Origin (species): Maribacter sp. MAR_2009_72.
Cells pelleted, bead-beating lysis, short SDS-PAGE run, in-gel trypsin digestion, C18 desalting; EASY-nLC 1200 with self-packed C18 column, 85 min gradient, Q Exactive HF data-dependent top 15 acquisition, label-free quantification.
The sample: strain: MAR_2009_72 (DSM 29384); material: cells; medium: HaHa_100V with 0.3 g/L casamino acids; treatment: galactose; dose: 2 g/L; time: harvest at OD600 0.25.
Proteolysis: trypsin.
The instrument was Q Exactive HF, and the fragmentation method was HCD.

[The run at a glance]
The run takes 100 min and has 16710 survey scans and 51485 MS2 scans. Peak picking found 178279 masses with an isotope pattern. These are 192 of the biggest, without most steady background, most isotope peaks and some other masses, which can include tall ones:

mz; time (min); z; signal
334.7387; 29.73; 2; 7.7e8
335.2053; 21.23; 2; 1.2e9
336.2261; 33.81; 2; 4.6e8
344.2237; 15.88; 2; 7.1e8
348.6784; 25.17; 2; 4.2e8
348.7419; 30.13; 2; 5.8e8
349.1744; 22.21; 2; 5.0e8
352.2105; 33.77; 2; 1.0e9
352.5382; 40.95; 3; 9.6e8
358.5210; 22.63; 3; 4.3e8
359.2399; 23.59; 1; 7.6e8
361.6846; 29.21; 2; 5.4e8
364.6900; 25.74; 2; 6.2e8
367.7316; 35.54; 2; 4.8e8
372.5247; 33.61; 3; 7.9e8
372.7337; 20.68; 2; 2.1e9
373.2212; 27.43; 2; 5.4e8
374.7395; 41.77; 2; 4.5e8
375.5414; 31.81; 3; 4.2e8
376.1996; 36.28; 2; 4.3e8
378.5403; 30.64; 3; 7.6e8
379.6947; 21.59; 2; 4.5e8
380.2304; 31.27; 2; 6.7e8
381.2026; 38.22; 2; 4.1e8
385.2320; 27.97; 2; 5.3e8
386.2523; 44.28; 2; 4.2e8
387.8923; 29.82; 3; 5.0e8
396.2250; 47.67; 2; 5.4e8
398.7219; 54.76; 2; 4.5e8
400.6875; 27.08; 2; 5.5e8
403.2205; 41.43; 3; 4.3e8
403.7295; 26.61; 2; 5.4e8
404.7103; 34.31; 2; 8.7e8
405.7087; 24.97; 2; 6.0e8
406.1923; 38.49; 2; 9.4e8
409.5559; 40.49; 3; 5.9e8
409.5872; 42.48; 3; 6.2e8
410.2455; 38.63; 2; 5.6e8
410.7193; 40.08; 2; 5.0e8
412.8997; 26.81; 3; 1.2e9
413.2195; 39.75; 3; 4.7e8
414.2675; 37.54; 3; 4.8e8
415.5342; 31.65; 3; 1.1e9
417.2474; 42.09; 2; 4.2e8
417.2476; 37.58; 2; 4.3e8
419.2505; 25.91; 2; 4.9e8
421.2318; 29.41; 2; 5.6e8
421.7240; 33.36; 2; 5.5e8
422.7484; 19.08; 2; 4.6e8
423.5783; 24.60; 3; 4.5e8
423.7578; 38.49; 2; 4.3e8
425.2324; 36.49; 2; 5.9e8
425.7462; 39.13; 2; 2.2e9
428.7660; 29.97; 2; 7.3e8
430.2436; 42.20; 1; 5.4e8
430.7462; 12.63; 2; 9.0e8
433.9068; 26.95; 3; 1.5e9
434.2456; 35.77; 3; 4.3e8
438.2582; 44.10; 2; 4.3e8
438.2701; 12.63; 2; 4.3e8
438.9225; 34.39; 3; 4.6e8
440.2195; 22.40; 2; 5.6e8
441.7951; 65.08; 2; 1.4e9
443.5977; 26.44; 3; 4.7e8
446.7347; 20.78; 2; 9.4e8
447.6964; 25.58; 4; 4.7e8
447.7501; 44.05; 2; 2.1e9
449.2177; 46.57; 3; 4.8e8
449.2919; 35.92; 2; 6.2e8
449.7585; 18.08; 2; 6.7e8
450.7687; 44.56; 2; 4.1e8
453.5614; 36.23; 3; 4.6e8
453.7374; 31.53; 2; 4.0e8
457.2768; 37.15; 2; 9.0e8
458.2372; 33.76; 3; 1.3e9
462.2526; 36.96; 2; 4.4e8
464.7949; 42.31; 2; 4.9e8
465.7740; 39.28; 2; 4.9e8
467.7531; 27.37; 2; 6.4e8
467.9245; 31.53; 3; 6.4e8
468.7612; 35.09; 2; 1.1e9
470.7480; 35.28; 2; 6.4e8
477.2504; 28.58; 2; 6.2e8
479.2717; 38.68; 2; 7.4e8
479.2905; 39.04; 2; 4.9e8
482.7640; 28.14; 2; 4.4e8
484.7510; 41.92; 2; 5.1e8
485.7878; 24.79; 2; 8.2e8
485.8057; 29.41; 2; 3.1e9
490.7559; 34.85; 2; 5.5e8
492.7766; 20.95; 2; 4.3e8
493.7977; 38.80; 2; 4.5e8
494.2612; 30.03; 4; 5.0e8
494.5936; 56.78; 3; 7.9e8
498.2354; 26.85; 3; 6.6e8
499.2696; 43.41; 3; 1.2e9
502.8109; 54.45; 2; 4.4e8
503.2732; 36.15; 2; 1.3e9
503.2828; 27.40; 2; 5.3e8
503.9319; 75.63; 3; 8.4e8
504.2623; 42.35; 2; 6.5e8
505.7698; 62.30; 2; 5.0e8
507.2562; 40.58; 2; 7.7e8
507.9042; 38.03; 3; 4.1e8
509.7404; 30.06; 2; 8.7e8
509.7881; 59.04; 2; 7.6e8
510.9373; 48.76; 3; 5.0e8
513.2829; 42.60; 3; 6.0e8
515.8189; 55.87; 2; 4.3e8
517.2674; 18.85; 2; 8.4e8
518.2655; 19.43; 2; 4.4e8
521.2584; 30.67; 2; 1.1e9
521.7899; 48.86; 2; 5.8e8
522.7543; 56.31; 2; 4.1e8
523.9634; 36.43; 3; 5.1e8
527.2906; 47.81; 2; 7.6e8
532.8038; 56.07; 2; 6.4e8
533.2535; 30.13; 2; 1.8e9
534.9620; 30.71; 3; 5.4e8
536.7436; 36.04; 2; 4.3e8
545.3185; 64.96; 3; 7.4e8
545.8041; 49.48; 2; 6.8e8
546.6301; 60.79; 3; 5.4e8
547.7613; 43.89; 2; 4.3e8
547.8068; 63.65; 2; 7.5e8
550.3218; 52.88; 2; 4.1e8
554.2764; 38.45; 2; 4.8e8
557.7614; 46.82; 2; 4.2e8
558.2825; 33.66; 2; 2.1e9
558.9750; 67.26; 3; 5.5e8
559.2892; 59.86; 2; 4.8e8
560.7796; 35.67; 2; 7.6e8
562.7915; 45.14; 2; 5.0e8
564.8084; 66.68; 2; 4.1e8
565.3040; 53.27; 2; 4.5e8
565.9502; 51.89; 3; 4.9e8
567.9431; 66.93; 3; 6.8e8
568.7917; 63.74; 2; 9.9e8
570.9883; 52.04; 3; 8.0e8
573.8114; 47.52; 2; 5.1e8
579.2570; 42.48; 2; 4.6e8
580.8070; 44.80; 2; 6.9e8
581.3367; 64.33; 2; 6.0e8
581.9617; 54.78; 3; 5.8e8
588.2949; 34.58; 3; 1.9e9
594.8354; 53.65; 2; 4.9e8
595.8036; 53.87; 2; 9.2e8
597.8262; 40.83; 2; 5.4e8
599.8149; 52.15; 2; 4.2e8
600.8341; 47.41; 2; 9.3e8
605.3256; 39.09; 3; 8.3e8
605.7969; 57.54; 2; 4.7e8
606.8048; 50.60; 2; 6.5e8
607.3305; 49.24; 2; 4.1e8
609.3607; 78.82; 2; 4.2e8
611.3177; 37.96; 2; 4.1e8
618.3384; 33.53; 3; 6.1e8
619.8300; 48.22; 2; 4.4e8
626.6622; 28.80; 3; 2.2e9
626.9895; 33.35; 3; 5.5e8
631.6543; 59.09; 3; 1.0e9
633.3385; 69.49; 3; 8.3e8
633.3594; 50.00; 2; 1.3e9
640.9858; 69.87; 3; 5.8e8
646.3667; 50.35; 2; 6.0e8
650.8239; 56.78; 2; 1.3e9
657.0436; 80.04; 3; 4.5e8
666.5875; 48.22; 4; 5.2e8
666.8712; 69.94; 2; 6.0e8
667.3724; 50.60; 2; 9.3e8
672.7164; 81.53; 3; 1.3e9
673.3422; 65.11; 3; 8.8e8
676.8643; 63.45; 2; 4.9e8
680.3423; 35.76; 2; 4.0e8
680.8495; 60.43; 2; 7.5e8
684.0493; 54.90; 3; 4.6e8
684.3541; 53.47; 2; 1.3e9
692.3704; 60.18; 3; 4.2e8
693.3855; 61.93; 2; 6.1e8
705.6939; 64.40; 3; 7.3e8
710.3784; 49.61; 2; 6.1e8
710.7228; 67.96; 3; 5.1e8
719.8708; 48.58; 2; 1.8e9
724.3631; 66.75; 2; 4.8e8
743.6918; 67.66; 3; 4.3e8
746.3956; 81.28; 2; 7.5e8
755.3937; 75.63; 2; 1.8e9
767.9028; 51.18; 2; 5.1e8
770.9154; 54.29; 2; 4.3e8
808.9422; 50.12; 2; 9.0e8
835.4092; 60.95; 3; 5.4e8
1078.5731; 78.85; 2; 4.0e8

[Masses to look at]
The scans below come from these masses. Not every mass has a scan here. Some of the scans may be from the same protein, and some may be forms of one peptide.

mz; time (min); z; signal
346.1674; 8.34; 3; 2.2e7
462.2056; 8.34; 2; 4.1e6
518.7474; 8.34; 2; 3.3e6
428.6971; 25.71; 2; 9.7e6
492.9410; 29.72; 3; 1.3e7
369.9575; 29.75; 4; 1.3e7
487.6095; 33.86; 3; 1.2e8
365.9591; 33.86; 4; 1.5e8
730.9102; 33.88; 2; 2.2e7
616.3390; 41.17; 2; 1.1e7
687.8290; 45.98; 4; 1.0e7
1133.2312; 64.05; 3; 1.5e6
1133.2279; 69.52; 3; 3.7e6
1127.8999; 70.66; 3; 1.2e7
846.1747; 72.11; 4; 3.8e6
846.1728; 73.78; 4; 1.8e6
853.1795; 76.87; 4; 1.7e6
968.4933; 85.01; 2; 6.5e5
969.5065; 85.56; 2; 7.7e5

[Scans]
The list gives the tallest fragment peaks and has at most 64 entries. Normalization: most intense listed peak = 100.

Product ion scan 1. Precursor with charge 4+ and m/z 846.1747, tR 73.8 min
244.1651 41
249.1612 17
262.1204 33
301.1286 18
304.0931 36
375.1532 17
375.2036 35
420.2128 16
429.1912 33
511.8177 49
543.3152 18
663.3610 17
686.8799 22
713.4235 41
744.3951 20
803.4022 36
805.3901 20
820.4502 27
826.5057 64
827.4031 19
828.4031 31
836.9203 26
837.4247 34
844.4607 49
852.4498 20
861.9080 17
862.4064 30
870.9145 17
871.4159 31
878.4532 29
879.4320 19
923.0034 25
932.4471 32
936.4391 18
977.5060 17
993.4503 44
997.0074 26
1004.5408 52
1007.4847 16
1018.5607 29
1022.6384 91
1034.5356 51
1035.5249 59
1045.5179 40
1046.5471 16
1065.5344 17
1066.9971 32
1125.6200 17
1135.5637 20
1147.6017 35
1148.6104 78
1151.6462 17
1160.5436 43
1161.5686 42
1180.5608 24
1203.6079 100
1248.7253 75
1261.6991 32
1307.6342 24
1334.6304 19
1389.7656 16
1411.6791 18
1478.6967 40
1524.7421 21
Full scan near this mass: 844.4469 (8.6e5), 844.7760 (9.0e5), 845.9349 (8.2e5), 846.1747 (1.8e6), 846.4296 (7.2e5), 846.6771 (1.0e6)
Putative peptide: TGDTMSDEKHPIVLESMNFPEPVIGIAVEPK with an M+1 precursor (probable, 85%)
Peak assignments:
244.1651 41 y2
249.1612 17 n/a
262.1204 33 n/a
301.1286 18 n/a
304.0931 36 n/a
375.1532 17 b4
375.2036 35 n/a
420.2128 16 n/a
429.1912 33 n/a
511.8177 49 y10^2
543.3152 18 y5
663.3610 17 n/a
686.8799 22 n/a
713.4235 41 y7
744.3951 20 n/a
803.4022 36 n/a
805.3901 20 n/a
820.4502 27 n/a
826.5057 64 y8
827.4031 19 b15^2
828.4031 31 n/a
836.9203 26 n/a
837.4247 34 n/a
844.4607 49 n/a
852.4498 20 n/a
861.9080 17 b16-H2O^2
862.4064 30 b16-NH3^2
870.9145 17 b16^2
871.4159 31 b16^2+i
878.4532 29 n/a
879.4320 19 n/a
923.0034 25 n/a
932.4471 32 n/a
936.4391 18 b17^2
977.5060 17 n/a
993.4503 44 b18^2
997.0074 26 n/a
1004.5408 52 n/a
1007.4847 16 n/a
1018.5607 29 n/a
1022.6384 91 y10
1034.5356 51 n/a
1035.5249 59 n/a
1045.5179 40 n/a
1046.5471 16 n/a
1065.5344 17 n/a
1066.9971 32 b19^2
1125.6200 17 n/a
1135.5637 20 n/a
1147.6017 35 n/a
1148.6104 78 n/a
1151.6462 17 y11
1160.5436 43 n/a
1161.5686 42 n/a
1180.5608 24 n/a
1203.6079 100 n/a
1248.7253 75 y12
1261.6991 32 n/a
1307.6342 24 n/a
1334.6304 19 b24^2
1389.7656 16 n/a
1411.6791 18 b13
1478.6967 40 n/a
1524.7421 21 b14

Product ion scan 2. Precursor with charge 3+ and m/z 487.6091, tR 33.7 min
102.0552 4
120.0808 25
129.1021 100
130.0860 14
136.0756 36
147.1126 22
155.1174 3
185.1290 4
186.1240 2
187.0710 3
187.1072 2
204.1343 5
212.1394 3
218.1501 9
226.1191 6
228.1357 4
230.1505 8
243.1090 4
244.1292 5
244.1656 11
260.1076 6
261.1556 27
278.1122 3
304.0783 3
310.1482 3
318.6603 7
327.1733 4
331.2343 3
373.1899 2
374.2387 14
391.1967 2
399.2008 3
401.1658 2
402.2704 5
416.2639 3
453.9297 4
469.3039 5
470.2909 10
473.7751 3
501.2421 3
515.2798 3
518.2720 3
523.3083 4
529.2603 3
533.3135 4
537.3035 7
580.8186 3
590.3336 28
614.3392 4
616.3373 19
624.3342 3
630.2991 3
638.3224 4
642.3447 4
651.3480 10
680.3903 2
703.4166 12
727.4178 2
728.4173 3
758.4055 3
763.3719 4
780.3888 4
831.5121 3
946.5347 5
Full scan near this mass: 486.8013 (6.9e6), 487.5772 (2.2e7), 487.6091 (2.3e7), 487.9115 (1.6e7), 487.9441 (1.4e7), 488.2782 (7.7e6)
Putative peptide: TKADVDKLGMALAK (confident, 99%)
Source protein: Elongation factor G (fusA, A0A1H4N8W1, Maribacter dokdonensis)
Peak assignments:
102.0552 4 n/a
120.0808 25 n/a
129.1021 100 y1-H2O
130.0860 14 y1-NH3
136.0756 36 n/a
147.1126 22 y1
155.1174 3 n/a
185.1290 4 n/a
186.1240 2 n/a
187.0710 3 n/a
187.1072 2 n/a
204.1343 5 n/a
212.1394 3 b2-H2O
218.1501 9 y2
226.1191 6 n/a
228.1357 4 n/a
230.1505 8 b2
243.1090 4 n/a
244.1292 5 n/a
244.1656 11 n/a
260.1076 6 int. GMA
261.1556 27 n/a
278.1122 3 n/a
304.0783 3 n/a
310.1482 3 n/a
318.6603 7 n/a
327.1733 4 n/a
331.2343 3 y3
373.1899 2 int. LGMA
374.2387 14 n/a
391.1967 2 n/a
399.2008 3 n/a
401.1658 2 int. ADVD
402.2704 5 y4
416.2639 3 y8^2
453.9297 4 y13^3
469.3039 5 n/a
470.2909 10 n/a
473.7751 3 y9^2
501.2421 3 n/a
515.2798 3 b5
518.2720 3 n/a
523.3083 4 y10^2
529.2603 3 n/a
533.3135 4 y5
537.3035 7 n/a
580.8186 3 y11^2
590.3336 28 y6
614.3392 4 n/a
616.3373 19 y12^2
624.3342 3 n/a
630.2991 3 b6
638.3224 4 n/a
642.3447 4 n/a
651.3480 10 n/a
680.3903 2 y13^2
703.4166 12 y7
727.4178 2 n/a
728.4173 3 n/a
758.4055 3 b7
763.3719 4 n/a
780.3888 4 n/a
831.5121 3 y8
946.5347 5 y9
Further peaks fit a co-eluting peptide: FKNQYENYIGGK [z=3] - 204.13: y2 | 261.16: y3 | 374.24: y4 | 518.27: b4 | 537.30: y5 | 651.35: y6 | 780.39: y7

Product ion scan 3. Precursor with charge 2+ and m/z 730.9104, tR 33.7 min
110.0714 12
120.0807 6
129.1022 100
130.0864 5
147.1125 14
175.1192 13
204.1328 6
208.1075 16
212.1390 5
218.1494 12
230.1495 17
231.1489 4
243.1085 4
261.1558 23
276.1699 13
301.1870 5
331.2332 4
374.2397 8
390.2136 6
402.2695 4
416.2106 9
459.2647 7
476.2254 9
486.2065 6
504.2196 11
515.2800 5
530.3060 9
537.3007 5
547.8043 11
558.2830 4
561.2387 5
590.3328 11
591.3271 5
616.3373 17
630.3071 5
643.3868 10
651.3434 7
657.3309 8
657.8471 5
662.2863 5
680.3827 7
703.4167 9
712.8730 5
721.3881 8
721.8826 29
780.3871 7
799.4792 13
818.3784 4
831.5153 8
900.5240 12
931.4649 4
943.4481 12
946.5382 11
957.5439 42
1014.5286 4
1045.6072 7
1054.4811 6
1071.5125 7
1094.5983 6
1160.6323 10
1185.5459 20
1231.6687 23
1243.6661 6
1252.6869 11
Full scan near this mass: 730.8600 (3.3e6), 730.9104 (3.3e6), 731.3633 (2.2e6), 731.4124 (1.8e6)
The same neutral mass as scan 2, at another charge and at about the same time. Shared peaks include that scan's y3, y4, y6, y7, y8, y9, y12^2 and y13^2.
Putative peptide: TKADVDKLGMALAK (confident, 99%)
Source protein: Elongation factor G (fusA, A0A1H4N8W1, Maribacter dokdonensis)
Peak assignments:
110.0714 12 n/a
120.0807 6 n/a
129.1022 100 y1-H2O
130.0864 5 y1-NH3
147.1125 14 y1
175.1192 13 n/a
204.1328 6 n/a
208.1075 16 n/a
212.1390 5 b2-H2O
218.1494 12 y2
230.1495 17 b2
231.1489 4 n/a
243.1085 4 n/a
261.1558 23 n/a
276.1699 13 n/a
301.1870 5 b3
331.2332 4 y3
374.2397 8 n/a
390.2136 6 n/a
402.2695 4 y4
416.2106 9 b4
459.2647 7 n/a
476.2254 9 n/a
486.2065 6 n/a
504.2196 11 n/a
515.2800 5 b5
530.3060 9 n/a
537.3007 5 n/a
547.8043 11 n/a
558.2830 4 n/a
561.2387 5 n/a
590.3328 11 y6
591.3271 5 n/a
616.3373 17 y12^2
630.3071 5 b6
643.3868 10 n/a
651.3434 7 n/a
657.3309 8 n/a
657.8471 5 n/a
662.2863 5 n/a
680.3827 7 y13^2
703.4167 9 y7
712.8730 5 n/a
721.3881 8 n/a
721.8826 29 n/a
780.3871 7 n/a
799.4792 13 n/a
818.3784 4 n/a
831.5153 8 y8
900.5240 12 n/a
931.4649 4 n/a
943.4481 12 n/a
946.5382 11 y9
957.5439 42 n/a
1014.5286 4 n/a
1045.6072 7 y10
1054.4811 6 n/a
1071.5125 7 n/a
1094.5983 6 n/a
1160.6323 10 y11
1185.5459 20 n/a
1231.6687 23 y12
1243.6661 6 b12
1252.6869 11 n/a
Further peaks fit a co-eluting peptide: FKNQYENYIGGK [z=2] - 204.13: y2 | 261.16: y3 | 276.17: b2 | 374.24: y4 | 390.21: b3 | 537.30: y5 | 651.34: y6 | 780.39: y7 | 943.45: y8 | 1071.51: y9 | 1185.55: y10

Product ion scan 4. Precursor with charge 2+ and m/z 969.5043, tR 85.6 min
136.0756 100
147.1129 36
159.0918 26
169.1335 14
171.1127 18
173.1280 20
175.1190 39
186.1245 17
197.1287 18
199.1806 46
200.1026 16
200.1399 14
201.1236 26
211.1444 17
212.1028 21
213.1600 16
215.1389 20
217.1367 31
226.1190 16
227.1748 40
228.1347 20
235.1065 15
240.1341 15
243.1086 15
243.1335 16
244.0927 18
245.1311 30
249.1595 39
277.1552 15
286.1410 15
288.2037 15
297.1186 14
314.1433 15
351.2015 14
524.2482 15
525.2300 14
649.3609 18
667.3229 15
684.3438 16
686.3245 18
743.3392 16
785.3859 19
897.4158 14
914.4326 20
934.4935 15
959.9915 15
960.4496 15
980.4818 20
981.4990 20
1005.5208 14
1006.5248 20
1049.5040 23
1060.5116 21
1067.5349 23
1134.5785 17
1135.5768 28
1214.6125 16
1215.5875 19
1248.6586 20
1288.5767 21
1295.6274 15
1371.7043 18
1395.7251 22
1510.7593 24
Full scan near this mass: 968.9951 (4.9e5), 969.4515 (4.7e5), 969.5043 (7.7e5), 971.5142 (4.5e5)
Putative peptide: QNAIDFIEAGDIGAAVGFK with an M+2 precursor (probable, 85%)
Source protein: Elongation factor G (fusA, A0A1H4N8W1, Maribacter dokdonensis)
Peak assignments:
136.0756 100 n/a
147.1129 36 y1
159.0918 26 n/a
169.1335 14 n/a
171.1127 18 n/a
173.1280 20 n/a
175.1190 39 n/a
186.1245 17 n/a
197.1287 18 n/a
199.1806 46 n/a
200.1026 16 n/a
200.1399 14 n/a
201.1236 26 n/a
211.1444 17 n/a
212.1028 21 n/a
213.1600 16 n/a
215.1389 20 n/a
217.1367 31 n/a
226.1190 16 n/a
227.1748 40 n/a
228.1347 20 n/a
235.1065 15 n/a
240.1341 15 n/a
243.1086 15 b2
243.1335 16 n/a
244.0927 18 n/a
245.1311 30 n/a
249.1595 39 n/a
277.1552 15 y2-NH3
286.1410 15 n/a
288.2037 15 n/a
297.1186 14 b3-NH3
314.1433 15 b3
351.2015 14 y3
524.2482 15 b5-H2O
525.2300 14 b5-NH3
649.3609 18 y7
667.3229 15 n/a
684.3438 16 n/a
686.3245 18 n/a
743.3392 16 n/a
785.3859 19 b7-NH3
897.4158 14 n/a
914.4326 20 b8-NH3
934.4935 15 y10
959.9915 15 parent-NH3^2
960.4496 15 n/a
980.4818 20 n/a
981.4990 20 n/a
1005.5208 14 y11
1006.5248 20 y11+i
1049.5040 23 n/a
1060.5116 21 n/a
1067.5349 23 n/a
1134.5785 17 y12
1135.5768 28 y12+i
1214.6125 16 n/a
1215.5875 19 n/a
1248.6586 20 n/a
1288.5767 21 n/a
1295.6274 15 n/a
1371.7043 18 n/a
1395.7251 22 n/a
1510.7593 24 n/a

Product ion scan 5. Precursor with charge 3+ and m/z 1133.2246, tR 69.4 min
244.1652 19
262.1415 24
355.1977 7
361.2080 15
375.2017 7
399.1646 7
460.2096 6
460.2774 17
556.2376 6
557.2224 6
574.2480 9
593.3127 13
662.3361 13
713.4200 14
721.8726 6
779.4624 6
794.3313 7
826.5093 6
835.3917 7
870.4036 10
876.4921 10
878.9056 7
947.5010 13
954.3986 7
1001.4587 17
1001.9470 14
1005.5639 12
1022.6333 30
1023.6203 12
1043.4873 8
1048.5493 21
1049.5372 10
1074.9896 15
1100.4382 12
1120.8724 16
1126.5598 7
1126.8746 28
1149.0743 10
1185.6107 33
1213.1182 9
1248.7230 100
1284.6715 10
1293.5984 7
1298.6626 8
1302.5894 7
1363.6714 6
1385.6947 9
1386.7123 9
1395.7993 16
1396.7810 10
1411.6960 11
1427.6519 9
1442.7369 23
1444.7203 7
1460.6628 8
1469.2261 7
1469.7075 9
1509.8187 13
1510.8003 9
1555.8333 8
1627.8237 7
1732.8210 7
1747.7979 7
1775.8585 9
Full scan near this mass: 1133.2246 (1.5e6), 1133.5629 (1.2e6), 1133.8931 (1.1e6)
Putative peptide: TGDTM(+15.99)SDEKHPIVLESMDFPEPVIGIAVEPK (probable, 85%)
Source protein: Elongation factor G (fusA, A0A1H4N8W1, Maribacter dokdonensis)
Peak assignments:
244.1652 19 y2
262.1415 24 n/a
355.1977 7 y3-H2O
361.2080 15 n/a
375.2017 7 n/a
399.1646 7 n/a
460.2096 6 n/a
460.2774 17 n/a
556.2376 6 n/a
557.2224 6 n/a
574.2480 9 n/a
593.3127 13 n/a
662.3361 13 n/a
713.4200 14 y7
721.8726 6 n/a
779.4624 6 n/a
794.3313 7 n/a
826.5093 6 y8
835.3917 7 b15^2
870.4036 10 b16-NH3^2
876.4921 10 n/a
878.9056 7 b16^2
947.5010 13 n/a
954.3986 7 n/a
1001.4587 17 n/a
1001.9470 14 b18^2
1005.5639 12 n/a
1022.6333 30 y10
1023.6203 12 n/a
1043.4873 8 n/a
1048.5493 21 n/a
1049.5372 10 n/a
1074.9896 15 n/a
1100.4382 12 b10-H2O
1120.8724 16 n/a
1126.5598 7 n/a
1126.8746 28 n/a
1149.0743 10 n/a
1185.6107 33 n/a
1213.1182 9 n/a
1248.7230 100 y12
1284.6715 10 n/a
1293.5984 7 n/a
1298.6626 8 n/a
1302.5894 7 n/a
1363.6714 6 n/a
1385.6947 9 n/a
1386.7123 9 y25-NH3^2
1395.7993 16 y13
1396.7810 10 n/a
1411.6960 11 n/a
1427.6519 9 b13
1442.7369 23 n/a
1444.7203 7 n/a
1460.6628 8 n/a
1469.2261 7 n/a
1469.7075 9 n/a
1509.8187 13 n/a
1510.8003 9 y14
1555.8333 8 n/a
1627.8237 7 n/a
1732.8210 7 n/a
1747.7979 7 n/a
1775.8585 9 n/a

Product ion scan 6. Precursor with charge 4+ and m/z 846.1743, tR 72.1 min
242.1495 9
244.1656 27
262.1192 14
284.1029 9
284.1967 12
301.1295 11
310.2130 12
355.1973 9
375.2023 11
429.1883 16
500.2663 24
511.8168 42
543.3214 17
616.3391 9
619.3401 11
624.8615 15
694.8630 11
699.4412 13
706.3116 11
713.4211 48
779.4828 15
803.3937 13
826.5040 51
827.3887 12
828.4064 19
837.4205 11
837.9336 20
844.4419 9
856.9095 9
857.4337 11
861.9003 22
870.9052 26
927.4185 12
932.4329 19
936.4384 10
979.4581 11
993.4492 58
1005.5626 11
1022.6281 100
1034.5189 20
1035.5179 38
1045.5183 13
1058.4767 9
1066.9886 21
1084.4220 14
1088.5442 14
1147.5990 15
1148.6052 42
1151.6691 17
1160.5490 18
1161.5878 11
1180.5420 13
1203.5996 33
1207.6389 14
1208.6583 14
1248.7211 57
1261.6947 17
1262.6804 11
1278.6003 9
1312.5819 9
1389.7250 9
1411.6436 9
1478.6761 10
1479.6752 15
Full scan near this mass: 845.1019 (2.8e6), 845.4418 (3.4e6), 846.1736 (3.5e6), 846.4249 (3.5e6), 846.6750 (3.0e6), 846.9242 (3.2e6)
Putative peptide: TGDTMSDEKHPIVLESMNFPEPVIGIAVEPK with an M+1 precursor (probable, 85%)
Peak assignments:
242.1495 9 int. GIA
244.1656 27 y2
262.1192 14 int. NF
284.1029 9 n/a
284.1967 12 int. IGI
301.1295 11 n/a
310.2130 12 int. PIV
355.1973 9 y3-H2O
375.2023 11 n/a
429.1883 16 n/a
500.2663 24 n/a
511.8168 42 y10^2
543.3214 17 y5
616.3391 9 n/a
619.3401 11 n/a
624.8615 15 y12^2
694.8630 11 n/a
699.4412 13 n/a
706.3116 11 n/a
713.4211 48 y7
779.4828 15 n/a
803.3937 13 n/a
826.5040 51 y8
827.3887 12 b15^2
828.4064 19 n/a
837.4205 11 n/a
837.9336 20 n/a
844.4419 9 n/a
856.9095 9 n/a
857.4337 11 n/a
861.9003 22 b16-H2O^2
870.9052 26 b16^2
927.4185 12 b17-H2O^2
932.4329 19 n/a
936.4384 10 b17^2
979.4581 11 n/a
993.4492 58 b18^2
1005.5626 11 n/a
1022.6281 100 y10
1034.5189 20 n/a
1035.5179 38 n/a
1045.5183 13 n/a
1058.4767 9 b19-NH3^2
1066.9886 21 b19^2
1084.4220 14 b10-H2O
1088.5442 14 n/a
1147.5990 15 n/a
1148.6052 42 n/a
1151.6691 17 y11
1160.5490 18 n/a
1161.5878 11 n/a
1180.5420 13 n/a
1203.5996 33 n/a
1207.6389 14 n/a
1208.6583 14 y22^2
1248.7211 57 y12
1261.6947 17 n/a
1262.6804 11 n/a
1278.6003 9 n/a
1312.5819 9 b12
1389.7250 9 n/a
1411.6436 9 b13
1478.6761 10 n/a
1479.6752 15 n/a

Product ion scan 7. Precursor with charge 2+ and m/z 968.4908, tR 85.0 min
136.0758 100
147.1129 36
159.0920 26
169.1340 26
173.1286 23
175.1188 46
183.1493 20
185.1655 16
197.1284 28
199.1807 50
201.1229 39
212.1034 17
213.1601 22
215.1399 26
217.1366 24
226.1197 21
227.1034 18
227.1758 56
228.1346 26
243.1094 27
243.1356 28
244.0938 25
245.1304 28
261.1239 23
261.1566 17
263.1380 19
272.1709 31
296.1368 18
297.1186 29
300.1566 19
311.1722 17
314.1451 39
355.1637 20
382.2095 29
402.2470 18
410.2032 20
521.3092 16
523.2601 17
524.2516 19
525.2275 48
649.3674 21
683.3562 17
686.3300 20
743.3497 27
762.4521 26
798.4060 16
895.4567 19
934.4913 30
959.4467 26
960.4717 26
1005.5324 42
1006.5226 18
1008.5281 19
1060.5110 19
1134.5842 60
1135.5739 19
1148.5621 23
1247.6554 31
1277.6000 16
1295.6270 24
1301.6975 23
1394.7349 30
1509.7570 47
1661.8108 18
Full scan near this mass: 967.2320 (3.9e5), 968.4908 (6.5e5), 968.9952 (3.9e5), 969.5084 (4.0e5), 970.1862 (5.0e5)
Putative peptide: QNAIDFIEAGDIGAAVGFK (confident, 99%)
Source protein: Elongation factor G (fusA, A0A1H4N8W1, Maribacter dokdonensis)
Peak assignments:
136.0758 100 n/a
147.1129 36 y1
159.0920 26 n/a
169.1340 26 n/a
173.1286 23 n/a
175.1188 46 n/a
183.1493 20 n/a
185.1655 16 n/a
197.1284 28 n/a
199.1807 50 n/a
201.1229 39 n/a
212.1034 17 n/a
213.1601 22 n/a
215.1399 26 n/a
217.1366 24 n/a
226.1197 21 n/a
227.1034 18 n/a
227.1758 56 n/a
228.1346 26 int. AVG
243.1094 27 b2
243.1356 28 n/a
244.0938 25 int. AGD
245.1304 28 n/a
261.1239 23 n/a
261.1566 17 n/a
263.1380 19 n/a
272.1709 31 n/a
296.1368 18 b3-H2O
297.1186 29 b3-NH3
300.1566 19 int. AID
311.1722 17 n/a
314.1451 39 b3
355.1637 20 n/a
382.2095 29 n/a
402.2470 18 n/a
410.2032 20 b4-NH3
521.3092 16 y5
523.2601 17 n/a
524.2516 19 b5-H2O
525.2275 48 b5-NH3
649.3674 21 y7
683.3562 17 n/a
686.3300 20 n/a
743.3497 27 n/a
762.4521 26 y8
798.4060 16 n/a
895.4567 19 y18-H2O^2
934.4913 30 y10
959.4467 26 n/a
960.4717 26 n/a
1005.5324 42 y11
1006.5226 18 n/a
1008.5281 19 n/a
1060.5110 19 n/a
1134.5842 60 y12
1135.5739 19 n/a
1148.5621 23 n/a
1247.6554 31 y13
1277.6000 16 n/a
1295.6270 24 n/a
1301.6975 23 n/a
1394.7349 30 y14
1509.7570 47 y15
1661.8108 18 n/a

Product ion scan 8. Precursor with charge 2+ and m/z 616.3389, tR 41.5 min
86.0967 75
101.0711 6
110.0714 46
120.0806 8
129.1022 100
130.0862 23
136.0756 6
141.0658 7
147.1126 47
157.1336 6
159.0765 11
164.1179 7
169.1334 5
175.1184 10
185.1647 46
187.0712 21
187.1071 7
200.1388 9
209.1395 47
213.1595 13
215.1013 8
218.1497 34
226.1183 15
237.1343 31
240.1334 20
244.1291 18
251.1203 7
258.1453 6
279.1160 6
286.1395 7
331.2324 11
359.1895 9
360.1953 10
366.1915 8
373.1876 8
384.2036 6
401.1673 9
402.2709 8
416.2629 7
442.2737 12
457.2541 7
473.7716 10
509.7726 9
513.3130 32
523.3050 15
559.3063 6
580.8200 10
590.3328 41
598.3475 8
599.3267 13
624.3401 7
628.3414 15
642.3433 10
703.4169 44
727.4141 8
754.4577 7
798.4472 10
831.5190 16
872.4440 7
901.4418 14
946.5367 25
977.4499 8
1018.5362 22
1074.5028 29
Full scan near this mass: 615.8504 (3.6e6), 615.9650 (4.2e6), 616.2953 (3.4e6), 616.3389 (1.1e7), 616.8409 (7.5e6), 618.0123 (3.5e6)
Relative to scan 2, this peptide measures about 229.14 Da lighter. Shared peaks include scan 2's y6, y7, y8, y8^2, y9, y9^2, y10^2 and y11^2. Shifted by that mass: that scan's b5 to 286.14 (b3 here), b6 to 401.17 (b4 here).
Putative peptide: ADVDKLGMALAK (confident, 99%)
Source protein: Elongation factor G (fusA, A0A1H4N8W1, Maribacter dokdonensis)
Peak assignments:
86.0967 75 imm. L/I
101.0711 6 n/a
110.0714 46 n/a
120.0806 8 n/a
129.1022 100 y1-H2O
130.0862 23 y1-NH3
136.0756 6 n/a
141.0658 7 n/a
147.1126 47 y1
157.1336 6 n/a
159.0765 11 a2
164.1179 7 n/a
169.1334 5 n/a
175.1184 10 n/a
185.1647 46 n/a
187.0712 21 b2
187.1071 7 int. DV-CO
200.1388 9 y2-H2O
209.1395 47 n/a
213.1595 13 n/a
215.1013 8 int. DV
218.1497 34 y2
226.1183 15 n/a
237.1343 31 n/a
240.1334 20 n/a
244.1291 18 int. DK
251.1203 7 n/a
258.1453 6 a3
279.1160 6 n/a
286.1395 7 b3
331.2324 11 y3
359.1895 9 n/a
360.1953 10 n/a
366.1915 8 n/a
373.1876 8 int. LGMA
384.2036 6 n/a
401.1673 9 b4
402.2709 8 y4
416.2629 7 y8^2
442.2737 12 n/a
457.2541 7 n/a
473.7716 10 y9^2
509.7726 9 n/a
513.3130 32 n/a
523.3050 15 y10^2
559.3063 6 n/a
580.8200 10 y11^2
590.3328 41 y6
598.3475 8 n/a
599.3267 13 n/a
624.3401 7 b6-H2O
628.3414 15 n/a
642.3433 10 b6
703.4169 44 y7
727.4141 8 n/a
754.4577 7 n/a
798.4472 10 n/a
831.5190 16 y8
872.4440 7 n/a
901.4418 14 b9
946.5367 25 y9
977.4499 8 n/a
1018.5362 22 n/a
1074.5028 29 n/a

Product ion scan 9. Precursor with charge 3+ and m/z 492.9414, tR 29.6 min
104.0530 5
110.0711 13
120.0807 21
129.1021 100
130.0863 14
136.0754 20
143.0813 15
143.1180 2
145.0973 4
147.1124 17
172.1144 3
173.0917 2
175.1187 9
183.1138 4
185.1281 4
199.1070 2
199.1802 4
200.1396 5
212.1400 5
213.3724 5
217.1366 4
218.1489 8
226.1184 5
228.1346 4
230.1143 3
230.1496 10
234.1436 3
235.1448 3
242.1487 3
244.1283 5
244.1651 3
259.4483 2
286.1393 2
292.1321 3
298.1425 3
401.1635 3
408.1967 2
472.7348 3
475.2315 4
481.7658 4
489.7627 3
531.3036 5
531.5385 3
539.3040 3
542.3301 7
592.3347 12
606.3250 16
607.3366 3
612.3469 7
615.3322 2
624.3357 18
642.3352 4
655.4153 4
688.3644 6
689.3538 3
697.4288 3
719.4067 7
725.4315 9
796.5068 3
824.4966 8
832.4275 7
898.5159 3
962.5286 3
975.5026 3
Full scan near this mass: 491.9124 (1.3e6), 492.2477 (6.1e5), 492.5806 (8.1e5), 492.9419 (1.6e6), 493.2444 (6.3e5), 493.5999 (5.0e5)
Relative to scan 3, the neutral mass is about 16.00 Da heavier. The peaks in common include that scan's b2, y1 and y2. Moved by the same mass, divided by the ion's charge: scan 3's y6 to 606.33, y7 to 719.41, y9 to 962.53, y12^2 to 624.34.
Putative peptide: TKADVDKLGM(+15.99)ALAK (confident, 99%)
Source protein: Elongation factor G (fusA, A0A1H4N8W1, Maribacter dokdonensis)
Peak assignments:
104.0530 5 imm. M
110.0711 13 n/a
120.0807 21 n/a
129.1021 100 y1-H2O
130.0863 14 y1-NH3
136.0754 20 n/a
143.0813 15 n/a
143.1180 2 n/a
145.0973 4 n/a
147.1124 17 y1
172.1144 3 n/a
173.0917 2 n/a
175.1187 9 n/a
183.1138 4 n/a
185.1281 4 n/a
199.1070 2 n/a
199.1802 4 n/a
200.1396 5 y2-H2O
212.1400 5 b2-H2O
213.3724 5 n/a
217.1366 4 n/a
218.1489 8 y2
226.1184 5 n/a
228.1346 4 n/a
230.1143 3 n/a
230.1496 10 b2
234.1436 3 n/a
235.1448 3 n/a
242.1487 3 n/a
244.1283 5 n/a
244.1651 3 n/a
259.4483 2 n/a
286.1393 2 int. ADV
292.1321 3 n/a
298.1425 3 n/a
401.1635 3 int. ADVD
408.1967 2 n/a
472.7348 3 n/a
475.2315 4 n/a
481.7658 4 y9^2
489.7627 3 n/a
531.3036 5 y10^2
531.5385 3 n/a
539.3040 3 n/a
542.3301 7 y6-CH4SO
592.3347 12 y12-CH4SO^2
606.3250 16 y6
607.3366 3 n/a
612.3469 7 n/a
615.3322 2 y12-H2O^2
624.3357 18 y12^2
642.3352 4 n/a
655.4153 4 y7-CH4SO
688.3644 6 n/a
689.3538 3 n/a
697.4288 3 n/a
719.4067 7 y7
725.4315 9 n/a
796.5068 3 n/a
824.4966 8 n/a
832.4275 7 n/a
898.5159 3 n/a
962.5286 3 y9
975.5026 3 n/a

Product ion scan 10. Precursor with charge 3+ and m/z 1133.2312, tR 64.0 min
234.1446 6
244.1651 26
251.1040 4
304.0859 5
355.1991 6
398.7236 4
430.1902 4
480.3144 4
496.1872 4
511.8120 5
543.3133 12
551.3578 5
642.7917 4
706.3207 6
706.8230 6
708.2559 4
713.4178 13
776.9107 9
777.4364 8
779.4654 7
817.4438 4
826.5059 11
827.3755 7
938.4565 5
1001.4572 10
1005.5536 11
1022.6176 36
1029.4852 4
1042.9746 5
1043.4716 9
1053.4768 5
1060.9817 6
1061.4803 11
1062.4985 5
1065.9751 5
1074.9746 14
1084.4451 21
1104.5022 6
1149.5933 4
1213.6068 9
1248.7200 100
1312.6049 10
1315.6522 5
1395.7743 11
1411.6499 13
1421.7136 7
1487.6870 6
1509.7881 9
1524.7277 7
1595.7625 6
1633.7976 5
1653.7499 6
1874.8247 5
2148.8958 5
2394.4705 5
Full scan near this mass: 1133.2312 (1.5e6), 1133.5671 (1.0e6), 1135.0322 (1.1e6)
Putative peptide: TGDTMSDEKHPIVLESM(+15.99)NFPEPVIGIAVEPK with an M+1 precursor (probable, 90%)
Peak assignments:
234.1446 6 n/a
244.1651 26 y2
251.1040 4 n/a
304.0859 5 n/a
355.1991 6 y3-H2O
398.7236 4 n/a
430.1902 4 n/a
480.3144 4 int. PVIGI
496.1872 4 int. SM(+15.99)NF
511.8120 5 y10^2
543.3133 12 y5
551.3578 5 int. PVIGIA
642.7917 4 n/a
706.3207 6 b13^2
706.8230 6 b13^2+i
708.2559 4 b7
713.4178 13 y7
776.9107 9 n/a
777.4364 8 n/a
779.4654 7 n/a
817.4438 4 n/a
826.5059 11 y8
827.3755 7 n/a
938.4565 5 n/a
1001.4572 10 b18^2
1005.5536 11 n/a
1022.6176 36 y10
1029.4852 4 n/a
1042.9746 5 n/a
1043.4716 9 n/a
1053.4768 5 n/a
1060.9817 6 n/a
1061.4803 11 n/a
1062.4985 5 n/a
1065.9751 5 b19-H2O^2
1074.9746 14 b19^2
1084.4451 21 b10-H2O
1104.5022 6 n/a
1149.5933 4 n/a
1213.6068 9 n/a
1248.7200 100 y12
1312.6049 10 b12
1315.6522 5 n/a
1395.7743 11 y13
1411.6499 13 b13
1421.7136 7 n/a
1487.6870 6 n/a
1509.7881 9 n/a
1524.7277 7 b14
1595.7625 6 n/a
1633.7976 5 n/a
1653.7499 6 b15
1874.8247 5 n/a
2148.8958 5 n/a
2394.4705 5 n/a

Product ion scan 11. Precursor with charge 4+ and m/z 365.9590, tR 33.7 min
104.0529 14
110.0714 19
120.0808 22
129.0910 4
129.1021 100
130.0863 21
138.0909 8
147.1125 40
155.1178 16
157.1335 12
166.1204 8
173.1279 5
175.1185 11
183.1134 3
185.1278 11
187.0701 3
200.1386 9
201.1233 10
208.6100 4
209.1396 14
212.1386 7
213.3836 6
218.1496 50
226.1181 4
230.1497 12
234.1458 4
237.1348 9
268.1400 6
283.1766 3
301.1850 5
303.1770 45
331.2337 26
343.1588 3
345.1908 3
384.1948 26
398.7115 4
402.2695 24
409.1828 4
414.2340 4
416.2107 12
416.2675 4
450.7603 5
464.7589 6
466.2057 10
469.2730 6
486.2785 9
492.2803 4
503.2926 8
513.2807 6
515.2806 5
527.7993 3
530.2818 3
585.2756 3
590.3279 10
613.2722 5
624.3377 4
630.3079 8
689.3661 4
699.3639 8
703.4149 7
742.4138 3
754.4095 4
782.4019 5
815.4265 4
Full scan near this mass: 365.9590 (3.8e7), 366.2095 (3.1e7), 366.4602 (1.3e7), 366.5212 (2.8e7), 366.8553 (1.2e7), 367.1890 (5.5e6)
Same neutral mass as scan 3, in a different charge state and at about the same time. Recurring here: that scan's b5, b6, y1, y2, y3, y4, y6 and y7.
Putative peptide: TKADVDKLGMALAK (confident, 99%)
Source protein: Elongation factor G (fusA, A0A1H4N8W1, Maribacter dokdonensis)
Peak assignments:
104.0529 14 imm. M
110.0714 19 n/a
120.0808 22 n/a
129.0910 4 n/a
129.1021 100 y1-H2O
130.0863 21 y1-NH3
138.0909 8 n/a
147.1125 40 y1
155.1178 16 n/a
157.1335 12 n/a
166.1204 8 y3^2
173.1279 5 n/a
175.1185 11 n/a
183.1134 3 n/a
185.1278 11 n/a
187.0701 3 n/a
200.1386 9 y2-H2O
201.1233 10 y2-NH3
208.6100 4 b4^2
209.1396 14 n/a
212.1386 7 b2-H2O
213.3836 6 n/a
218.1496 50 y2
226.1181 4 n/a
230.1497 12 b2
234.1458 4 n/a
237.1348 9 n/a
268.1400 6 n/a
283.1766 3 b3-H2O
301.1850 5 b3
303.1770 45 n/a
331.2337 26 y3
343.1588 3 n/a
345.1908 3 n/a
384.1948 26 n/a
398.7115 4 n/a
402.2695 24 y4
409.1828 4 n/a
414.2340 4 int. KADV
416.2107 12 b4
416.2675 4 n/a
450.7603 5 n/a
464.7589 6 b9^2
466.2057 10 n/a
469.2730 6 n/a
486.2785 9 n/a
492.2803 4 n/a
503.2926 8 n/a
513.2807 6 n/a
515.2806 5 b5
527.7993 3 n/a
530.2818 3 b10^2
585.2756 3 n/a
590.3279 10 y6
613.2722 5 n/a
624.3377 4 n/a
630.3079 8 b6
689.3661 4 n/a
699.3639 8 n/a
703.4149 7 y7
742.4138 3 n/a
754.4095 4 n/a
782.4019 5 n/a
815.4265 4 n/a

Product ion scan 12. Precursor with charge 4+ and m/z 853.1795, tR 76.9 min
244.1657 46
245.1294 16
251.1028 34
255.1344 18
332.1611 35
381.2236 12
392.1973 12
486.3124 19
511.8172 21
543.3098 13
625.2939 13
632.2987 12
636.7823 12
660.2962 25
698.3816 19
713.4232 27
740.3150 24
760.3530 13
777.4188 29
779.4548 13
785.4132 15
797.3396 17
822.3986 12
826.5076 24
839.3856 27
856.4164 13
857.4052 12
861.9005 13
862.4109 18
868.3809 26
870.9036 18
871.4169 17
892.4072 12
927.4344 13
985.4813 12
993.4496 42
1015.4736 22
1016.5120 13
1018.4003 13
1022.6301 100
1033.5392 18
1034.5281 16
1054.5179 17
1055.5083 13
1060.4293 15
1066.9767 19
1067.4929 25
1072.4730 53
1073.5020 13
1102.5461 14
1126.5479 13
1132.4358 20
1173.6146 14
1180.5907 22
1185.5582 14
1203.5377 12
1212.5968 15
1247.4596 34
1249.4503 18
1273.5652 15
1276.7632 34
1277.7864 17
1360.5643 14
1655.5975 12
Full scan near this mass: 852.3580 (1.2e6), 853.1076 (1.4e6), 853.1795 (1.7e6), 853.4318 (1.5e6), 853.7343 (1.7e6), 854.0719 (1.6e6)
Putative peptide: unassigned

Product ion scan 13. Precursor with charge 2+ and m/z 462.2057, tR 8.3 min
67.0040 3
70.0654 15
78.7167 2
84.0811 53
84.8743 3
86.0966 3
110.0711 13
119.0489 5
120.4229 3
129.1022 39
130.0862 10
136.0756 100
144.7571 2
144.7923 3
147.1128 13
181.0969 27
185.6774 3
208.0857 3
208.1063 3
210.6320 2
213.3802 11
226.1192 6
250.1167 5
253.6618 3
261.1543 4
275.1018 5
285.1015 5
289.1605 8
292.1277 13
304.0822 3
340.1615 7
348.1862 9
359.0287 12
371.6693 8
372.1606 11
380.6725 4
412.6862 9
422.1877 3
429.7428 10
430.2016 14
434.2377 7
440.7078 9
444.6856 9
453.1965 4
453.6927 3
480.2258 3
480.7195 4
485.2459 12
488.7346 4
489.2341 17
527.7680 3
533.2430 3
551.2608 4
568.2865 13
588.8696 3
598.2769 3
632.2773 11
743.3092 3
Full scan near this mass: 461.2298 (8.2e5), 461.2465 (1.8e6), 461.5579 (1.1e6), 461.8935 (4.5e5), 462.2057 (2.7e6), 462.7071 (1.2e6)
Putative peptide: YQM(+15.99)HSNK (confident, 99%)
Source protein: Elongation factor G (fusA, A0A1H4N8W1, Maribacter dokdonensis)
Peak assignments:
67.0040 3 n/a
70.0654 15 n/a
78.7167 2 n/a
84.0811 53 imm. K-NH3
84.8743 3 n/a
86.0966 3 n/a
110.0711 13 imm. H
119.0489 5 n/a
120.4229 3 n/a
129.1022 39 y1-H2O
130.0862 10 y1-NH3
136.0756 100 imm. Y
144.7571 2 n/a
144.7923 3 n/a
147.1128 13 y1
181.0969 27 n/a
185.6774 3 n/a
208.0857 3 n/a
208.1063 3 n/a
210.6320 2 n/a
213.3802 11 n/a
226.1192 6 n/a
250.1167 5 n/a
253.6618 3 n/a
261.1543 4 y2
275.1018 5 b2-NH3
285.1015 5 n/a
289.1605 8 n/a
292.1277 13 b2
304.0822 3 n/a
340.1615 7 n/a
348.1862 9 y3
359.0287 12 n/a
371.6693 8 y6-H2O^2
372.1606 11 y6-NH3^2
380.6725 4 y6^2
412.6862 9 n/a
422.1877 3 n/a
429.7428 10 n/a
430.2016 14 parent-CH4SO^2
434.2377 7 n/a
440.7078 9 n/a
444.6856 9 n/a
453.1965 4 parent-H2O^2
453.6927 3 parent-NH3^2
480.2258 3 n/a
480.7195 4 n/a
485.2459 12 y4
488.7346 4 n/a
489.2341 17 n/a
527.7680 3 n/a
533.2430 3 n/a
551.2608 4 n/a
568.2865 13 n/a
588.8696 3 n/a
598.2769 3 n/a
632.2773 11 y5
743.3092 3 y6-NH3

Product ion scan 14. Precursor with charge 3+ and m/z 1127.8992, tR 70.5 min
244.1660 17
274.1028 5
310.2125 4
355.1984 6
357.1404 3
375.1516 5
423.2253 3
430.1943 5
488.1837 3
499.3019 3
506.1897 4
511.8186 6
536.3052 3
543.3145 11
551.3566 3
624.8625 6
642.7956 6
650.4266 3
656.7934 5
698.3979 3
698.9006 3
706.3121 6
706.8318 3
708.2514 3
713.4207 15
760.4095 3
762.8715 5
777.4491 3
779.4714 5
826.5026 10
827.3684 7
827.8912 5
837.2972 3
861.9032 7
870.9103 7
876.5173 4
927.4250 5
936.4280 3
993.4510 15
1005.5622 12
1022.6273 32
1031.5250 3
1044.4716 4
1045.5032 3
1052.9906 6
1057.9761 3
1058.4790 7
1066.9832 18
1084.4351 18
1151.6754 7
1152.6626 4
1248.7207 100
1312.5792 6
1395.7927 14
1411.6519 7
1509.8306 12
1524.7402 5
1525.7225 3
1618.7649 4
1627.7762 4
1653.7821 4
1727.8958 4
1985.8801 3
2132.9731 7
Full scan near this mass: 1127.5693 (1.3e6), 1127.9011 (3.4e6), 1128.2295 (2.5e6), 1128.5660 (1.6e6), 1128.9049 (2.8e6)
Putative peptide: TGDTMSDEKHPIVLESMNFPEPVIGIAVEPK with an M+1 precursor (probable, 90%)
Peak assignments:
244.1660 17 y2
274.1028 5 b3
310.2125 4 int. PIV
355.1984 6 y3-H2O
357.1404 3 b4-H2O
375.1516 5 b4
423.2253 3 int. PEPV
430.1943 5 n/a
488.1837 3 b5-H2O
499.3019 3 n/a
506.1897 4 b5
511.8186 6 y10^2
536.3052 3 int. PEPVI
543.3145 11 y5
551.3566 3 int. PVIGIA
624.8625 6 y12^2
642.7956 6 n/a
650.4266 3 n/a
656.7934 5 b12^2
698.3979 3 y13^2
698.9006 3 y13^2+i
706.3121 6 n/a
706.8318 3 n/a
708.2514 3 b7
713.4207 15 y7
760.4095 3 n/a
762.8715 5 b14^2
777.4491 3 n/a
779.4714 5 n/a
826.5026 10 y8
827.3684 7 n/a
827.8912 5 n/a
837.2972 3 b8
861.9032 7 b16-H2O^2
870.9103 7 b16^2
876.5173 4 n/a
927.4250 5 b17-H2O^2
936.4280 3 b17^2
993.4510 15 b18^2
1005.5622 12 n/a
1022.6273 32 y10
1031.5250 3 n/a
1044.4716 4 n/a
1045.5032 3 n/a
1052.9906 6 n/a
1057.9761 3 b19-H2O^2
1058.4790 7 b19-NH3^2
1066.9832 18 b19^2
1084.4351 18 b10-H2O
1151.6754 7 y11
1152.6626 4 n/a
1248.7207 100 y12
1312.5792 6 b12
1395.7927 14 y13
1411.6519 7 b13
1509.8306 12 y14
1524.7402 5 b14
1525.7225 3 n/a
1618.7649 4 n/a
1627.7762 4 n/a
1653.7821 4 b15
1727.8958 4 y16
1985.8801 3 b18
2132.9731 7 b19

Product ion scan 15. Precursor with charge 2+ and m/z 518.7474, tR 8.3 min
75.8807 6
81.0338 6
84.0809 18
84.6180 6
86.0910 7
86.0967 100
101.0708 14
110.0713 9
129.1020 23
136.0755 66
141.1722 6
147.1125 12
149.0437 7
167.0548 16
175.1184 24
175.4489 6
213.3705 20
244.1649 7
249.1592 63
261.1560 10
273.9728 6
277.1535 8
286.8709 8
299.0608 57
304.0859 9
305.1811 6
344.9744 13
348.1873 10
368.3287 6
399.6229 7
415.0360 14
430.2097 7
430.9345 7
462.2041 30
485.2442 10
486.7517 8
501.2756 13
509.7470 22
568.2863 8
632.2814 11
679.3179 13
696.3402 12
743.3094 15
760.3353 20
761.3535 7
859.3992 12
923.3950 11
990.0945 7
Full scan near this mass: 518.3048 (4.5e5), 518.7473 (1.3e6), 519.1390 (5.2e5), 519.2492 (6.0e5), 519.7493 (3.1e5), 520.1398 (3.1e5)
Compared with scan 13, this peptide measures about 113.08 Da heavier. The two peak together, so the shorter may have broken off the longer in the ion source. The peaks in common include scan 13's y1, y2, y3, y4 and y5.
Putative peptide: IYQM(+15.99)HSNK (confident, 99%)
Source protein: Elongation factor G (fusA, A0A1H4N8W1, Maribacter dokdonensis)
Peak assignments:
75.8807 6 n/a
81.0338 6 n/a
84.0809 18 imm. K-NH3
84.6180 6 n/a
86.0910 7 n/a
86.0967 100 imm. L/I
101.0708 14 imm. Q
110.0713 9 imm. H
129.1020 23 y1-H2O
136.0755 66 imm. Y
141.1722 6 n/a
147.1125 12 y1
149.0437 7 n/a
167.0548 16 n/a
175.1184 24 n/a
175.4489 6 n/a
213.3705 20 n/a
244.1649 7 n/a
249.1592 63 a2
261.1560 10 y2
273.9728 6 n/a
277.1535 8 b2
286.8709 8 n/a
299.0608 57 n/a
304.0859 9 n/a
305.1811 6 n/a
344.9744 13 n/a
348.1873 10 y3
368.3287 6 n/a
399.6229 7 n/a
415.0360 14 n/a
430.2097 7 n/a
430.9345 7 n/a
462.2041 30 y7^2
485.2442 10 y4
486.7517 8 n/a
501.2756 13 n/a
509.7470 22 parent-H2O^2
568.2863 8 y5-CH4SO
632.2814 11 y5
679.3179 13 n/a
696.3402 12 y6-CH4SO
743.3094 15 y6-NH3
760.3353 20 y6
761.3535 7 n/a
859.3992 12 y7-CH4SO
923.3950 11 y7
990.0945 7 n/a

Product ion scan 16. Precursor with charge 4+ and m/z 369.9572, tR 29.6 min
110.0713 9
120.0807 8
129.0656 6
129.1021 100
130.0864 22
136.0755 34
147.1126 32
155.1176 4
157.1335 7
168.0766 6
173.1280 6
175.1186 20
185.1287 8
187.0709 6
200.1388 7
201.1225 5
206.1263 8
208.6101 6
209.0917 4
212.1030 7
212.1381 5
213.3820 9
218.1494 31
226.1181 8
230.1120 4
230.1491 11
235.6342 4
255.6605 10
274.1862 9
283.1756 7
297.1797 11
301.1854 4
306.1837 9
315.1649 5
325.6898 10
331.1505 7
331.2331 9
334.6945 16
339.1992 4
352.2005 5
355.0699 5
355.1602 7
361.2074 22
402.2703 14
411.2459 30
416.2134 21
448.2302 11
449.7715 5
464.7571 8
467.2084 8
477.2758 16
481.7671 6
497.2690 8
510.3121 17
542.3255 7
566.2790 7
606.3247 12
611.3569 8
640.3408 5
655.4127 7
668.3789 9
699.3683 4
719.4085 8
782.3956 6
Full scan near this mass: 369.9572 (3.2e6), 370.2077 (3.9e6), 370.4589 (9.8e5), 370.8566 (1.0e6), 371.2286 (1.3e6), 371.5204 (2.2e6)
The same neutral mass as scan 9, in a different charge state and at about the same time. Shared peaks include scan 9's b2, y1, y2, y6, y7 and y9^2.
Putative peptide: TKADVDKLGM(+15.99)ALAK (confident, 99%)
Source protein: Elongation factor G (fusA, A0A1H4N8W1, Maribacter dokdonensis)
Peak assignments:
110.0713 9 n/a
120.0807 8 n/a
129.0656 6 n/a
129.1021 100 y1-H2O
130.0864 22 y1-NH3
136.0755 34 n/a
147.1126 32 y1
155.1176 4 n/a
157.1335 7 n/a
168.0766 6 n/a
173.1280 6 n/a
175.1186 20 n/a
185.1287 8 n/a
187.0709 6 n/a
200.1388 7 y2-H2O
201.1225 5 y2-NH3
206.1263 8 n/a
208.6101 6 b4^2
209.0917 4 n/a
212.1030 7 n/a
212.1381 5 b2-H2O
213.3820 9 n/a
218.1494 31 y2
226.1181 8 n/a
230.1120 4 n/a
230.1491 11 b2
235.6342 4 n/a
255.6605 10 n/a
274.1862 9 n/a
283.1756 7 y8^3
297.1797 11 n/a
301.1854 4 b3
306.1837 9 n/a
315.1649 5 int. KAD
325.6898 10 n/a
331.1505 7 n/a
331.2331 9 y3
334.6945 16 n/a
339.1992 4 n/a
352.2005 5 n/a
355.0699 5 n/a
355.1602 7 n/a
361.2074 22 n/a
402.2703 14 y4
411.2459 30 n/a
416.2134 21 b4
448.2302 11 n/a
449.7715 5 y9-CH4SO^2
464.7571 8 b9^2
467.2084 8 n/a
477.2758 16 n/a
481.7671 6 y9^2
497.2690 8 b5-H2O
510.3121 17 n/a
542.3255 7 y6-CH4SO
566.2790 7 n/a
606.3247 12 y6
611.3569 8 n/a
640.3408 5 n/a
655.4127 7 y7-CH4SO
668.3789 9 n/a
699.3683 4 n/a
719.4085 8 y7
782.3956 6 n/a

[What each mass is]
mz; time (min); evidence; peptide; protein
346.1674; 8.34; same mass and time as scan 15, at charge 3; IYQM(+15.99)HSNK; fusA
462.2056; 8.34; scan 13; YQM(+15.99)HSNK; fusA
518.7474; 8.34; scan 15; IYQM(+15.99)HSNK; fusA
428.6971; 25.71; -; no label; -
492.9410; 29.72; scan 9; TKADVDKLGM(+15.99)ALAK; fusA
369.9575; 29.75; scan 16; TKADVDKLGM(+15.99)ALAK; fusA
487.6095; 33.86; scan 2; TKADVDKLGMALAK; fusA
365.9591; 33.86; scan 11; TKADVDKLGMALAK; fusA
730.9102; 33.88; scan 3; TKADVDKLGMALAK; fusA
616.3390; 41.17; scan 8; ADVDKLGMALAK; fusA
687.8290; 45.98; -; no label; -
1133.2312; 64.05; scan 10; TGDTMSDEKHPIVLESM(+15.99)NFPEPVIGIAVEPK with an M+1 precursor; -
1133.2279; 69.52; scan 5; TGDTM(+15.99)SDEKHPIVLESMDFPEPVIGIAVEPK; fusA
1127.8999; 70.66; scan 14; TGDTMSDEKHPIVLESMNFPEPVIGIAVEPK with an M+1 precursor; -
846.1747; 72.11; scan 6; TGDTMSDEKHPIVLESMNFPEPVIGIAVEPK with an M+1 precursor; -
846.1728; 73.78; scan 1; TGDTMSDEKHPIVLESMNFPEPVIGIAVEPK with an M+1 precursor; -
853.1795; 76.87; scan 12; no label; -
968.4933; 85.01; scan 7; QNAIDFIEAGDIGAAVGFK; fusA
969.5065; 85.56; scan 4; QNAIDFIEAGDIGAAVGFK with an M+2 precursor; fusA

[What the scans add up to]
- Scans 2, 3, 4, 5, 7, 8, 9, 11, 13, 15 and 16: 6 peptides of Elongation factor G (fusA, A0A1H4N8W1, Maribacter dokdonensis). These scans cover residues 367-393 and 397-441 of its 710 residues.